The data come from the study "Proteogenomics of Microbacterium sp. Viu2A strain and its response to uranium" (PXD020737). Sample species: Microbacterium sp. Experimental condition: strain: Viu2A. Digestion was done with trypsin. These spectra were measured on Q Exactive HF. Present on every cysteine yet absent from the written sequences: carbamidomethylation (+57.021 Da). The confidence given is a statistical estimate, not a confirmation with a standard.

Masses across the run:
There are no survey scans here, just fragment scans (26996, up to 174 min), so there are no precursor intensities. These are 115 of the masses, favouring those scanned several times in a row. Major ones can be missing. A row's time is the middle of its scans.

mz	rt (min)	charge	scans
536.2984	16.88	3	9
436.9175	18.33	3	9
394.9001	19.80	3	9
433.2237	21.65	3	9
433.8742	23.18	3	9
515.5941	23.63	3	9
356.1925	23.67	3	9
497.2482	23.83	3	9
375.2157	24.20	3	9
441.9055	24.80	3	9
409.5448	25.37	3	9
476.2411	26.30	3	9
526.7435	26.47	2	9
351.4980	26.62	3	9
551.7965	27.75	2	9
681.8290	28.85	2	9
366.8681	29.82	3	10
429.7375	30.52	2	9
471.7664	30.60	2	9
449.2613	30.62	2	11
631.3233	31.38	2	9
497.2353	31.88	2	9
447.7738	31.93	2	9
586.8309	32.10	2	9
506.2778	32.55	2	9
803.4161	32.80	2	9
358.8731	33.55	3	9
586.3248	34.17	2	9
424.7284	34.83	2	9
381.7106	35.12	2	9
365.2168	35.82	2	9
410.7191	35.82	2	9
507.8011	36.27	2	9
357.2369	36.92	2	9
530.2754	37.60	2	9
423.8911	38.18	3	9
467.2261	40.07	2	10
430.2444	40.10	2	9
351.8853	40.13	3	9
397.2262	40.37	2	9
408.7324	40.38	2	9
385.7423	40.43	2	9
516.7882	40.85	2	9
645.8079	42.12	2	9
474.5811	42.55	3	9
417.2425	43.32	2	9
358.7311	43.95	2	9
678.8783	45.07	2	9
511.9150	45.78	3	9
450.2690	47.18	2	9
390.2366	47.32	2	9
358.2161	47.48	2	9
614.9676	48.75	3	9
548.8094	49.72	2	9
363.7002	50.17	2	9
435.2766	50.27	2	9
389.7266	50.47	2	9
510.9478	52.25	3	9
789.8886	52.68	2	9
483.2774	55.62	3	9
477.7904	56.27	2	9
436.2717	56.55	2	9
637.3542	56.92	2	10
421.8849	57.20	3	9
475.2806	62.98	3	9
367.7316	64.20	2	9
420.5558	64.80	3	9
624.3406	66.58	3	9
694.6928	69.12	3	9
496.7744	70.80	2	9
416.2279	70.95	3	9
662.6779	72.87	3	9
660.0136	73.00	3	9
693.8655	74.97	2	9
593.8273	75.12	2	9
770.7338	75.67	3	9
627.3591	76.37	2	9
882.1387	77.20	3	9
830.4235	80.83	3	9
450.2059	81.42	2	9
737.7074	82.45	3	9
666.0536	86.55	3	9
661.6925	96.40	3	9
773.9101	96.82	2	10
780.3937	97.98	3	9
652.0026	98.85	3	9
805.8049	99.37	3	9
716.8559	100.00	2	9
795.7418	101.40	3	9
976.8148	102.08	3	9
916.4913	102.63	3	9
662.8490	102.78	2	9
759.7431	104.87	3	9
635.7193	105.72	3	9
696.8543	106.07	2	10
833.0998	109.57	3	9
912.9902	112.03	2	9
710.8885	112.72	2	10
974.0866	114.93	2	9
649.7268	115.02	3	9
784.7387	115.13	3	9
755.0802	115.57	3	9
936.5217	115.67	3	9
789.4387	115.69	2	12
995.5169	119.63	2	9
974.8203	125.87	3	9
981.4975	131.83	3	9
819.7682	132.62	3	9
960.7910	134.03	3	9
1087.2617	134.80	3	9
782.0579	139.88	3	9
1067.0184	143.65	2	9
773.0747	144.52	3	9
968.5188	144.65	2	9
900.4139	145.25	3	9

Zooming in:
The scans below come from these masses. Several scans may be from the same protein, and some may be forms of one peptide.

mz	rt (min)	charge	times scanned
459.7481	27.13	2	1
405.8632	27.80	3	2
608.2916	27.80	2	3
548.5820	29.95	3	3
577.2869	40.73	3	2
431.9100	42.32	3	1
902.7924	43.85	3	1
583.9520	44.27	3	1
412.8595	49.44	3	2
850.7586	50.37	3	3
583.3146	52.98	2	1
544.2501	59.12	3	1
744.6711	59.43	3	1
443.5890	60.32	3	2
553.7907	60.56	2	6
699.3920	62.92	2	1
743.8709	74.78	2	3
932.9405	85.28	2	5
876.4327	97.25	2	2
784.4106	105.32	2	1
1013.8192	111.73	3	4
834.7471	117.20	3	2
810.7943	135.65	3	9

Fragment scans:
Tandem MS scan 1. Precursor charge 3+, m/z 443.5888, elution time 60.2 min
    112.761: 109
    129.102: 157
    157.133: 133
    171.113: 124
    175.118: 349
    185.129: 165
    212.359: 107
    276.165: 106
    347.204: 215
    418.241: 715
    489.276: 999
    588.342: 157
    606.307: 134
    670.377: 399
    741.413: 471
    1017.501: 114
Rank 1: KADIELAVAAATR
Est. probability: 99%
Protein: 5-carboxymethyl-2-hydroxymuconate semialdehyde dehydrogenase (hpaE, A0AAJ6ASF2, Microbacterium maritypicum)
Assignments: 157.133 -> int LA-28, 171.113 -> int AV, 175.118 -> y1, 185.129 -> int LA, 276.165 -> y2, 347.204 -> y3, 418.241 -> y4, 489.276 -> y5, 588.342 -> y6, 670.377 -> b6, 741.413 -> b7

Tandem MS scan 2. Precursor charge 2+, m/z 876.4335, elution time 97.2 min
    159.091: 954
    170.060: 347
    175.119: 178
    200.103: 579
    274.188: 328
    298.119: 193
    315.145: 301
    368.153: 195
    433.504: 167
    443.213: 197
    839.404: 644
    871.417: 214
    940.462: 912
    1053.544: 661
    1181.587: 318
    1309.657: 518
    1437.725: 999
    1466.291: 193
Rank 1: WQQQQLTSFMAEVR
Est. probability: 99%
Protein: Cell division initiation protein (MLI01_26730, A0A4Y4B7L8, Microbacterium maritypicum)
Assignments: 159.091 -> imm. W, 175.119 -> y1, 274.188 -> y2, 298.119 -> b2-17, 315.145 -> b2, 839.404 -> y7, 940.462 -> y8, 1053.544 -> y9, 1181.587 -> y10, 1309.657 -> y11, 1437.725 -> y12

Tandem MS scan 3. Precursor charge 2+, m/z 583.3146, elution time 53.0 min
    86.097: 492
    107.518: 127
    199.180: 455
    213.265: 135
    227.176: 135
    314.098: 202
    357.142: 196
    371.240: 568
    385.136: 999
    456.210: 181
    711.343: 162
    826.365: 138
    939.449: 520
Rank 1: IIIDTYGGASR
Est. probability: 90%
Protein: Methionine adenosyltransferase (metK, A0ACD4BAM5, Microbacterium maritypicum)
Assignments: 86.097 -> imm. L/I, 199.180 -> a2, 227.176 -> b2, 711.343 -> y7, 826.365 -> y8, 939.449 -> y9

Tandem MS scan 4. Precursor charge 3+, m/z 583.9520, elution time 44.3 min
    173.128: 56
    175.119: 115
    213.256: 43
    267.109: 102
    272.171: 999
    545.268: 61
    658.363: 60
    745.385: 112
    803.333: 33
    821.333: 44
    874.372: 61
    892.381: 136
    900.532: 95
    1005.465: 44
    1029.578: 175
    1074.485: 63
Rank 1: SYHGSTSTAISLTGDPR
Est. probability: 90%
Protein: Aspartate aminotransferase family protein (F6W70_04275, A0AAD3X5C3, Microbacterium maritypicum)
Assignments: 175.119 -> y1, 272.171 -> y2, 545.268 -> y5, 745.385 -> y7, 803.333 -> b8-18, 874.372 -> b9-18, 892.381 -> b9, 1005.465 -> b10, 1074.485 -> b11-18

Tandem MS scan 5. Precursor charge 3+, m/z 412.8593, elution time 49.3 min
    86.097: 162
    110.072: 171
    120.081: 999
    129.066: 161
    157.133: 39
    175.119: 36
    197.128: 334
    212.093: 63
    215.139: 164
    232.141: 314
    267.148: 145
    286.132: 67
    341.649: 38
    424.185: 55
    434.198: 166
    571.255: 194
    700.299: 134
Rank 1: EIFFEHSDGR
Est. probability: 99%
Protein: Glycerol-3-phosphate dehydrogenase/oxidase (F6W70_07620, A0AAD3X6D5, Microbacterium maritypicum)
Assignments: 86.097 -> imm. L/I, 110.072 -> imm. H, 120.081 -> imm. F, 175.119 -> y1, 215.139 -> a2, 232.141 -> y2, 286.132 -> y5^2, 341.649 -> y6-18^2, 424.185 -> y7^2, 434.198 -> y4, 571.255 -> y5, 700.299 -> y6

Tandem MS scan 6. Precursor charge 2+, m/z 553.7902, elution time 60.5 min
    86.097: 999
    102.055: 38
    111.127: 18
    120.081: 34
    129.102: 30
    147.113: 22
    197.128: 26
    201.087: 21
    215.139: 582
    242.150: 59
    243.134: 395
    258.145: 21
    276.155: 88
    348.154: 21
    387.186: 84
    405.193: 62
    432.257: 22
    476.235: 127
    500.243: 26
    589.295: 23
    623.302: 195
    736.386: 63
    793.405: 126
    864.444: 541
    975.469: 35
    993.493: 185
Rank 1: IEAGLFAEEK
Est. probability: 99%
Protein: RNA polymerase sigma factor (NMQ05_08380, A0ACD4BAZ8, Microbacterium maritypicum)
Assignments: 86.097 -> imm. L/I, 102.055 -> imm. E, 120.081 -> imm. F, 129.102 -> y1-18, 147.113 -> y1, 201.087 -> int EA, 215.139 -> a2, 242.150 -> int AGL, 243.134 -> b2, 258.145 -> y2-18, 276.155 -> y2, 348.154 -> int FAE, 387.186 -> y3-18, 405.193 -> y3, 476.235 -> y4, 623.302 -> y5, 736.386 -> y6, 793.405 -> y7, 864.444 -> y8, 975.469 -> y9-18, 993.493 -> y9

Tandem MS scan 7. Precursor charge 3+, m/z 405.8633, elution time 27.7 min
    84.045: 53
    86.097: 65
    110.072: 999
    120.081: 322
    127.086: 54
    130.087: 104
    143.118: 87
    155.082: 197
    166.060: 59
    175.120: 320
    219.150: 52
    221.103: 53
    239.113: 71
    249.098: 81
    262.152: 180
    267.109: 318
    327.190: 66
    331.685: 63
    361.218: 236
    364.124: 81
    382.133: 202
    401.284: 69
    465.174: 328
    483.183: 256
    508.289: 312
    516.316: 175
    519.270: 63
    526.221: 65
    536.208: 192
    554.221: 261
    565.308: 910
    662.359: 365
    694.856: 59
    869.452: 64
Rank 1: HEDTAPGFVSR
Est. probability: 99%
Protein: Glycerol-3-phosphate dehydrogenase/oxidase (F6W70_07620, A0AAD3X6D5, Microbacterium maritypicum)
Assignments: 84.045 -> imm. E-18, 110.072 -> imm. H, 120.081 -> imm. F, 127.086 -> int PG-28, 155.082 -> int PG, 175.120 -> y1, 239.113 -> a2, 249.098 -> b2-18, 262.152 -> y2, 267.109 -> b2, 331.685 -> y6^2, 361.218 -> y3, 364.124 -> b3-18, 382.133 -> b3, 465.174 -> b4-18, 483.183 -> b4, 508.289 -> y4, 536.208 -> b5-18, 554.221 -> b5, 565.308 -> y5, 662.359 -> y6

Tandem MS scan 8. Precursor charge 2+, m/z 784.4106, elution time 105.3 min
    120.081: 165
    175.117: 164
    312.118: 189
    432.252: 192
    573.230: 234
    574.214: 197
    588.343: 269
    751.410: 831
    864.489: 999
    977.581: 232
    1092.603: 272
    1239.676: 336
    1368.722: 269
Rank 1: QAEFDILYGVGISR
Est. probability: 99%
Protein: Protein RecA (recA, A0A4Y4BCG1, Microbacterium maritypicum)
Assignments: 120.081 -> imm. F, 175.117 -> y1, 312.118 -> b3-17, 432.252 -> y4, 573.230 -> b5-18, 574.214 -> b5-17, 588.343 -> y6, 751.410 -> y7, 864.489 -> y8, 977.581 -> y9, 1092.603 -> y10, 1239.676 -> y11, 1368.722 -> y12

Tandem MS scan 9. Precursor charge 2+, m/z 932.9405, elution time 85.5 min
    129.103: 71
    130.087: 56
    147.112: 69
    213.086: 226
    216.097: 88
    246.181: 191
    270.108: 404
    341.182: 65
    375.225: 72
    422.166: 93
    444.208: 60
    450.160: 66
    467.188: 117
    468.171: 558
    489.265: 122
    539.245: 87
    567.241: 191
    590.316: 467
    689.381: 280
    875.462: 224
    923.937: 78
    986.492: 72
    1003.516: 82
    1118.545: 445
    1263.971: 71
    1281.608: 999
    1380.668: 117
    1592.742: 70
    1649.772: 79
Rank 1: QSGPDVYDQWVTNEVK
Est. probability: 99%
Protein: Extracellular solute-binding protein (PWF71_13310, A0AAJ5V9D1, Microbacterium maritypicum)
Assignments: 129.103 -> y1-18, 130.087 -> y1-17, 147.112 -> y1, 213.086 -> int PD, 216.097 -> b2, 246.181 -> y2, 270.108 -> int GPD, 375.225 -> y3, 444.208 -> int VTNE, 467.188 -> b5-18, 468.171 -> b5-17, 489.265 -> y4, 567.241 -> b6-17, 590.316 -> y5, 689.381 -> y6, 875.462 -> y7, 923.937 -> p-18^2, 986.492 -> y8-17, 1003.516 -> y8, 1118.545 -> y9, 1281.608 -> y10, 1380.668 -> y11, 1592.742 -> y13, 1649.772 -> y14

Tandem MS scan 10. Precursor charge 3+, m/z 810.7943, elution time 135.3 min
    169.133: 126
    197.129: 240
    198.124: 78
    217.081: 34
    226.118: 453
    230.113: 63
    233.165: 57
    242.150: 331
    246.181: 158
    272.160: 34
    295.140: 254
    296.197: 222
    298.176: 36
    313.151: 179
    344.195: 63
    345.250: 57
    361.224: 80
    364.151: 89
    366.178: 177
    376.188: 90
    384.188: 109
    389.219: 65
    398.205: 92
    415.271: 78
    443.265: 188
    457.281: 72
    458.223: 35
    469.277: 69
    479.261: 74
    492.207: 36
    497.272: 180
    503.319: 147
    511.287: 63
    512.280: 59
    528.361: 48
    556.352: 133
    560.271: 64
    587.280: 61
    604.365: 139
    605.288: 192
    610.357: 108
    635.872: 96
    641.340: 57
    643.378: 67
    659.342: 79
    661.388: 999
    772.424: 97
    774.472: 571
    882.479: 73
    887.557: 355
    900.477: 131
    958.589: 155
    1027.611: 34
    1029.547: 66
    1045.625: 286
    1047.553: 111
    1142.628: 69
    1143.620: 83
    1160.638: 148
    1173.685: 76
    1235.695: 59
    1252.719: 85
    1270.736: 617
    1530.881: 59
Rank 1: GALFDTPVVFLPQSAILGTGTVVK
Est. probability: 99%
Protein: Dihydrolipoamide acetyltransferase component of pyruvate dehydrogenase complex (MLI01_19820, A0A4Y4BAF7, Microbacterium maritypicum)
Assignments: 169.133 -> int PV-28, 197.129 -> int PV, 198.124 -> int PQ-28, 217.081 -> int DT, 226.118 -> int PQ, 242.150 -> b3, 246.181 -> y2, 272.160 -> int SAI, 295.140 -> int PQS-18, 296.197 -> int PVV, 298.176 -> int TPV, 313.151 -> int PQS, 345.250 -> y3, 361.224 -> a4, 364.151 -> int FDT, 376.188 -> int LFD, 384.188 -> int PQSA, 389.219 -> b4, 443.265 -> int PVVF, 457.281 -> int VFLP, 497.272 -> int PQSAI, 503.319 -> y5, 556.352 -> int PVVFL, 587.280 -> b6-18, 604.365 -> y6, 605.288 -> b6, 610.357 -> int PQSAIL, 635.872 -> y13^2, 643.378 -> y7-18, 661.388 -> y7, 774.472 -> y8, 882.479 -> b9-18, 887.557 -> y9, 900.477 -> b9, 958.589 -> y10, 1027.611 -> y11-18, 1029.547 -> b10-18, 1045.625 -> y11, 1047.553 -> b10, 1142.628 -> b11-18, 1160.638 -> b11, 1173.685 -> y12, 1252.719 -> y13-18, 1270.736 -> y13, 1530.881 -> y15

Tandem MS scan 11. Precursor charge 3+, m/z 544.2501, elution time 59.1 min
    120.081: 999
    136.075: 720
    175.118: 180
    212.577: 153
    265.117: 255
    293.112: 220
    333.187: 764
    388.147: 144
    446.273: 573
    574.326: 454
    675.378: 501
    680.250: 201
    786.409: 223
Rank 1: YEGSQDFETQLGTR
Est. probability: 99%
Protein: Extracellular solute-binding protein (PWF71_13310, A0AAJ5V9D1, Microbacterium maritypicum)
Assignments: 120.081 -> imm. F, 136.075 -> imm. Y, 175.118 -> y1, 265.117 -> a2, 293.112 -> b2, 333.187 -> y3, 388.147 -> int GSQD, 446.273 -> y4, 574.326 -> y5, 675.378 -> y6, 680.250 -> b6, 786.409 -> y7-18

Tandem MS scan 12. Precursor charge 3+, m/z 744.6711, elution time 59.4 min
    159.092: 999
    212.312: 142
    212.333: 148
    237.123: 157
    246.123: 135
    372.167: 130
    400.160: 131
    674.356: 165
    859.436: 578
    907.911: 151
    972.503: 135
Rank 1: SGSWYTYDGDQLGQGKENAR
Est. probability: 60%
Runners-up: something unlisted - 40%
Protein: Protein RecA (recA, A0A4Y4BCG1, Microbacterium maritypicum), if the peptide is right
Assignments: 159.092 -> imm. W, 400.160 -> b4-18, 674.356 -> y6, 859.436 -> y8, 907.911 -> y16^2, 972.503 -> y9

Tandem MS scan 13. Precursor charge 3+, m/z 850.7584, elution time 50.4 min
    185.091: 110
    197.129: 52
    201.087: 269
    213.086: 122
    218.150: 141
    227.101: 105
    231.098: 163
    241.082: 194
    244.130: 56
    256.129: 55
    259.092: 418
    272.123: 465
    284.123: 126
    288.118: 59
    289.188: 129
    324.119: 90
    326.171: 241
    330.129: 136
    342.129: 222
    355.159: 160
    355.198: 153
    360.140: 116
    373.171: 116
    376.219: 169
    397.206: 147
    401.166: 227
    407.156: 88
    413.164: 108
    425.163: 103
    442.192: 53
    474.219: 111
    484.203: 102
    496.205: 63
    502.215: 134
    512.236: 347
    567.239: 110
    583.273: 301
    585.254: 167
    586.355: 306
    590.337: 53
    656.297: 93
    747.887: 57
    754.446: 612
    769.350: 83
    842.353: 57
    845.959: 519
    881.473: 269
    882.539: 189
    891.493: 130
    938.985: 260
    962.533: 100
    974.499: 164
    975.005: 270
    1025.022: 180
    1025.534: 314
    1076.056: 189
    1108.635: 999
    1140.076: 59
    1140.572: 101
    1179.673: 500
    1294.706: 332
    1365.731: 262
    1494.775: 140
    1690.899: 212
Rank 1: AAEETTADAPVEADAPEKPAPLSAAK
Est. probability: 99%
Protein: RNA polymerase sigma factor (NMQ05_08380, A0ACD4BAZ8, Microbacterium maritypicum)
Assignments: 197.129 -> int PV, 201.087 -> int AE, 213.086 -> int ET-18, 218.150 -> y2, 227.101 -> int PE, 231.098 -> int ET, 241.082 -> int EE-18, 244.130 -> a3, 259.092 -> int EE, 272.123 -> b3, 284.123 -> int DAP, 288.118 -> int TAD, 289.188 -> y3, 326.171 -> int PVE, 330.129 -> int AEE, 342.129 -> int EET-18, 355.159 -> int ADAP, 355.198 -> int PEK, 360.140 -> int EET, 373.171 -> a4, 376.219 -> y4, 397.206 -> int APVE, 401.166 -> b4, 413.164 -> int DAPE, 474.219 -> a5, 484.203 -> b5-18, 502.215 -> b5, 512.236 -> int PVEAD, 583.273 -> int PVEADA, 585.254 -> b6-18, 586.355 -> y6, 590.337 -> y12^2, 747.887 -> y15^2, 754.446 -> y8, 842.353 -> b9-18, 845.959 -> y17^2, 881.473 -> y18^2, 882.539 -> y9, 938.985 -> y19^2, 974.499 -> y20^2, 975.005 -> y20^2 isotope, 1025.022 -> y21^2, 1108.635 -> y11, 1140.076 -> y23^2, 1140.572 -> y23^2 isotope, 1179.673 -> y12, 1294.706 -> y13, 1365.731 -> y14, 1494.775 -> y15, 1690.899 -> y17

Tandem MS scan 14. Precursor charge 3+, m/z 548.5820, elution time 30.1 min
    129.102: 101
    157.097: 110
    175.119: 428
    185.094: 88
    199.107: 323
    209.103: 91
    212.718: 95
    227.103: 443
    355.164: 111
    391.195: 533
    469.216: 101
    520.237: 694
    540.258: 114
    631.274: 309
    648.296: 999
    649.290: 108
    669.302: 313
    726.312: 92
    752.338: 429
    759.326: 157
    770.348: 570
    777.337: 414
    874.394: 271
Rank 1: SPFHAETPEQESER
Est. probability: 99%
Protein: Aspartate aminotransferase family protein (F6W70_04275, A0AAD3X5C3, Microbacterium maritypicum)
Assignments: 157.097 -> a2, 175.119 -> y1, 185.094 -> b2, 199.107 -> int TP, 209.103 -> int HA, 227.103 -> int PE, 355.164 -> int PEQ, 391.195 -> y3, 469.216 -> b4, 520.237 -> y4, 540.258 -> b5, 631.274 -> y5-17, 648.296 -> y5, 669.302 -> b6, 726.312 -> b13-18^2, 752.338 -> b7-18, 759.326 -> y6-18, 770.348 -> b7, 777.337 -> y6, 874.394 -> y7

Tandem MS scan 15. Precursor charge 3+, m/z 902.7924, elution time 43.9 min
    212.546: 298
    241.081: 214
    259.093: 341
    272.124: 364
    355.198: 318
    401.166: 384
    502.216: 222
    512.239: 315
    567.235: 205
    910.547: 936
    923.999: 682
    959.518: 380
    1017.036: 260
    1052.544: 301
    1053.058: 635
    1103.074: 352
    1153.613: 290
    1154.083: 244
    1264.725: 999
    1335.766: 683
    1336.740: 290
Against scan 13, the neutral mass is about 156.10 Da heavier. Shared peaks include that scan's b3, b4 and b5. Shifted by that mass, divided by the ion's charge: scan 13's y8 to 910.547 (y9 here), y11 to 1264.725 (y12 here), y12 to 1335.766 (y13 here), y17^2 to 923.999 (y18^2 here), y18^2 to 959.518 (y19^2 here).
Rank 1: AAEETTADAPVEADAPEKPAPLSAAKR
Est. probability: 90%
Protein: RNA polymerase sigma factor (NMQ05_08380, A0ACD4BAZ8, Microbacterium maritypicum)
Assignments: 241.081 -> int EE-18, 259.093 -> int EE, 272.124 -> b3, 355.198 -> int PEK, 401.166 -> b4, 502.216 -> b5, 910.547 -> y9, 923.999 -> y18^2, 959.518 -> y19^2, 1017.036 -> y20^2, 1052.544 -> y21^2, 1103.074 -> y22^2, 1153.613 -> y23^2, 1264.725 -> y12, 1335.766 -> y13

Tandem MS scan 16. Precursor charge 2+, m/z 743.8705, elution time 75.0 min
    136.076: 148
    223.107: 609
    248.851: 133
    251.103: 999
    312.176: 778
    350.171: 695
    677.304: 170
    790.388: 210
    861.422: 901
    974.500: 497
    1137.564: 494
Rank 1: SYVYLALSYDHR
Est. probability: 99%
Protein: Dihydrolipoamide acetyltransferase component of pyruvate dehydrogenase complex (MLI01_19820, A0A4Y4BAF7, Microbacterium maritypicum)
Assignments: 136.076 -> imm. Y, 223.107 -> a2, 251.103 -> b2, 312.176 -> y2, 350.171 -> b3, 677.304 -> y5, 790.388 -> y6, 861.422 -> y7, 974.500 -> y8, 1137.564 -> y9

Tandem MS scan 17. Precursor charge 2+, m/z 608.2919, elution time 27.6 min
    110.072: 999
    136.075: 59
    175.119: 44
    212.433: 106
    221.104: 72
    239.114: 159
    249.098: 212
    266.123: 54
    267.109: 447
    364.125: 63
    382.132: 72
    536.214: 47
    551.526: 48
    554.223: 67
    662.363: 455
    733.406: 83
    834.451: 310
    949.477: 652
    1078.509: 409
Same neutral mass as scan 7, at another charge and at about the same time. The peaks in common include scan 7's b2, b3, b5, y1 and y6.
Rank 1: HEDTAPGFVSR
Est. probability: 99%
Protein: Glycerol-3-phosphate dehydrogenase/oxidase (F6W70_07620, A0AAD3X6D5, Microbacterium maritypicum)
Assignments: 110.072 -> imm. H, 175.119 -> y1, 239.114 -> a2, 249.098 -> b2-18, 267.109 -> b2, 364.125 -> b3-18, 382.132 -> b3, 536.214 -> b5-18, 554.223 -> b5, 662.363 -> y6, 733.406 -> y7, 834.451 -> y8, 949.477 -> y9, 1078.509 -> y10

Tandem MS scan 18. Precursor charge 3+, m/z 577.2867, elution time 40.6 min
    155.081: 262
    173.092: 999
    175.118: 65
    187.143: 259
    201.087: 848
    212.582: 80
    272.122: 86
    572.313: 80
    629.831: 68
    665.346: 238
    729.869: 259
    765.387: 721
Rank 1: AEAEADAERITAQAQR
Est. probability: 90%
Protein: Cell division initiation protein (MLI01_26730, A0A4Y4B7L8, Microbacterium maritypicum)
Assignments: 173.092 -> a2, 175.118 -> y1, 201.087 -> b2, 272.122 -> b3, 572.313 -> y10^2, 629.831 -> y11^2, 665.346 -> y12^2, 729.869 -> y13^2, 765.387 -> y14^2

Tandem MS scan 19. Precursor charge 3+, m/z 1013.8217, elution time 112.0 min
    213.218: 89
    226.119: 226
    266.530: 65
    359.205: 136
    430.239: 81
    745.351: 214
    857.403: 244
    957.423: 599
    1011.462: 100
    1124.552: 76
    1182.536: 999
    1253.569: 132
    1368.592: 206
Rank 1: VSDAEQQVATLTSELVDAPQPDGEEAPSR
Est. probability: 90%
Protein: Cell division initiation protein (MLI01_26730, A0A4Y4B7L8, Microbacterium maritypicum)
Assignments: 226.119 -> int PQ, 359.205 -> y3, 430.239 -> y4, 745.351 -> y7, 857.403 -> b8, 957.423 -> y9, 1011.462 -> b10-18, 1124.552 -> b11-18, 1182.536 -> y11, 1253.569 -> y12, 1368.592 -> y13

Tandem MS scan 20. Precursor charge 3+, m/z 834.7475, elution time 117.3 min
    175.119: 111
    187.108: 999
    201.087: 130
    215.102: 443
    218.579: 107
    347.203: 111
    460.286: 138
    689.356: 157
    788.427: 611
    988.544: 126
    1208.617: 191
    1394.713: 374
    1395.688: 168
Rank 1: DVAEADALSHVWGYTVVNDITAR
Est. probability: 90%
Protein: Fumarylacetoacetate hydrolase family protein (PWF71_09760, A0AAJ5V8H9, Microbacterium maritypicum)
Assignments: 175.119 -> y1, 187.108 -> a2, 201.087 -> int AE, 215.102 -> b2, 347.203 -> y3, 460.286 -> y4, 689.356 -> y6, 788.427 -> y7, 988.544 -> y9, 1208.617 -> y11, 1394.713 -> y12

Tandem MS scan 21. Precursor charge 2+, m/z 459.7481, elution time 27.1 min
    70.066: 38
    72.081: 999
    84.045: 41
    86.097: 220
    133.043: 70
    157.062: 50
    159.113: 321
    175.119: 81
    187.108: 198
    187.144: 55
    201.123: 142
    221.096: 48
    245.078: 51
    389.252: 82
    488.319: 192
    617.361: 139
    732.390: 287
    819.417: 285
Rank 1: VSDEVITR
Est. probability: 99%
Protein: Methionine adenosyltransferase (metK, A0ACD4BAM5, Microbacterium maritypicum)
Assignments: 72.081 -> imm. V, 84.045 -> imm. E-18, 86.097 -> imm. L/I, 159.113 -> a2, 175.119 -> y1, 187.108 -> b2, 245.078 -> int DE, 389.252 -> y3, 488.319 -> y4, 617.361 -> y5, 732.390 -> y6, 819.417 -> y7

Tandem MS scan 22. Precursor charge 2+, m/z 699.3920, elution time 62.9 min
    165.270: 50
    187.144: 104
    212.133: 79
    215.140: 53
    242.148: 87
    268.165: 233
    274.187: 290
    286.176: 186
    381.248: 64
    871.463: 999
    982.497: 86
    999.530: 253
Rank 1: LATIQPSIANDVR
Est. probability: 90%
Protein: Aspartate aminotransferase family protein (F6W70_04275, A0AAD3X5C3, Microbacterium maritypicum)
Assignments: 187.144 -> int TI-28, 215.140 -> int TI, 242.148 -> int IQ, 268.165 -> b3-18, 274.187 -> y2, 286.176 -> b3, 381.248 -> b4-18, 871.463 -> y8, 982.497 -> y9-17, 999.530 -> y9

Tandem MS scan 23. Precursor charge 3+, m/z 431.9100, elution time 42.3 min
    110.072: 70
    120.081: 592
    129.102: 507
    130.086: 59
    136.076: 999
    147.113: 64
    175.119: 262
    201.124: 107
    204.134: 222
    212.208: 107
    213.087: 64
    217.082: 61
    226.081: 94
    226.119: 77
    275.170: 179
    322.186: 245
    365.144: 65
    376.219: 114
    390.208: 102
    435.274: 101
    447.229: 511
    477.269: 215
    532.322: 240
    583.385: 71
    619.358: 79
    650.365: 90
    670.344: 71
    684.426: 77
Rank 1: KIIIDTYGGASR
Est. probability: 90%
Protein: Methionine adenosyltransferase (metK, A0ACD4BAM5, Microbacterium maritypicum)
Assignments: 136.076 -> imm. Y, 175.119 -> y1, 390.208 -> y4, 447.229 -> y5, 583.385 -> b5, 684.426 -> b6

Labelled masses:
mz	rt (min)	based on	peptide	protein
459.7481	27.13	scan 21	VSDEVITR	metK
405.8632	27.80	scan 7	HEDTAPGFVSR	Glycerol-3-phosphate dehydrogenase/oxidase (A0AAD3X6D5)
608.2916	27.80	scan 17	HEDTAPGFVSR	Glycerol-3-phosphate dehydrogenase/oxidase (A0AAD3X6D5)
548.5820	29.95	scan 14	SPFHAETPEQESER	Aspartate aminotransferase family protein (A0AAD3X5C3)
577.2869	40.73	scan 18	AEAEADAERITAQAQR	Cell division initiation protein (A0A4Y4B7L8)
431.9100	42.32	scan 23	KIIIDTYGGASR	metK
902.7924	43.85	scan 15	AAEETTADAPVEADAPEKPAPLSAAKR	RNA polymerase sigma factor (A0ACD4BAZ8)
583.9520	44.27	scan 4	SYHGSTSTAISLTGDPR	Aspartate aminotransferase family protein (A0AAD3X5C3)
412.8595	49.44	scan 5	EIFFEHSDGR	Glycerol-3-phosphate dehydrogenase/oxidase (A0AAD3X6D5)
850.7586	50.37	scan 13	AAEETTADAPVEADAPEKPAPLSAAK	RNA polymerase sigma factor (A0ACD4BAZ8)
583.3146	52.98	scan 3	IIIDTYGGASR	metK
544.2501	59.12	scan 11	YEGSQDFETQLGTR	Extracellular solute-binding protein (A0AAJ5V9D1)
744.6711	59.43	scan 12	SGSWYTYDGDQLGQGKENAR (uncertain)	recA, if the peptide is right
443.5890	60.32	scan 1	KADIELAVAAATR	hpaE
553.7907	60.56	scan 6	IEAGLFAEEK	RNA polymerase sigma factor (A0ACD4BAZ8)
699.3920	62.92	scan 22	LATIQPSIANDVR	Aspartate aminotransferase family protein (A0AAD3X5C3)
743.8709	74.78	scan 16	SYVYLALSYDHR	Dihydrolipoamide acetyltransferase component of pyruvate dehydrogenase complex (A0A4Y4BAF7)
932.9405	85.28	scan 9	QSGPDVYDQWVTNEVK	Extracellular solute-binding protein (A0AAJ5V9D1)
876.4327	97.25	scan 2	WQQQQLTSFMAEVR	Cell division initiation protein (A0A4Y4B7L8)
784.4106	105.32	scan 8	QAEFDILYGVGISR	recA
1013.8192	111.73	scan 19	VSDAEQQVATLTSELVDAPQPDGEEAPSR	Cell division initiation protein (A0A4Y4B7L8)
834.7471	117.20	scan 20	DVAEADALSHVWGYTVVNDITAR	Fumarylacetoacetate hydrolase family protein (A0AAJ5V8H9)
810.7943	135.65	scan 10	GALFDTPVVFLPQSAILGTGTVVK	Dihydrolipoamide acetyltransferase component of pyruvate dehydrogenase complex (A0A4Y4BAF7)

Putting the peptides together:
- Scans 2, 18 and 19: 3 peptides of Cell division initiation protein (MLI01_26730, A0A4Y4B7L8, Microbacterium maritypicum). These scans cover residues 116-144, 185-200 and 392-405 of its 479 residues.
- Scans 3, 21 and 23: 3 peptides of Methionine adenosyltransferase (metK, A0ACD4BAM5, Microbacterium maritypicum). These scans cover residues 258-269 and 333-340 of its 397 residues.
- Scans 4, 14 and 22: 3 peptides of Aspartate aminotransferase family protein (F6W70_04275, A0AAD3X5C3, Microbacterium maritypicum). These scans cover residues 92-104, 154-170 and 192-205 of its 462 residues.
- Scans 5, 7 and 17: 2 peptides of Glycerol-3-phosphate dehydrogenase/oxidase (F6W70_07620, A0AAD3X6D5, Microbacterium maritypicum). These scans cover residues 290-299 and 366-376 of its 569 residues.
- Scans 6, 13 and 15: 3 peptides of RNA polymerase sigma factor (NMQ05_08380, A0ACD4BAZ8, Microbacterium maritypicum). These scans cover residues 14-40 and 139-148 of its 412 residues.
- Scans 9 and 11: 2 peptides of Extracellular solute-binding protein (PWF71_13310, A0AAJ5V9D1, Microbacterium maritypicum). These scans cover residues 76-89 and 220-235 of its 438 residues.
- Scans 10 and 16: 2 peptides of Dihydrolipoamide acetyltransferase component of pyruvate dehydrogenase complex (MLI01_19820, A0A4Y4BAF7, Microbacterium maritypicum). These scans cover residues 508-531 and 548-559 of its 588 residues.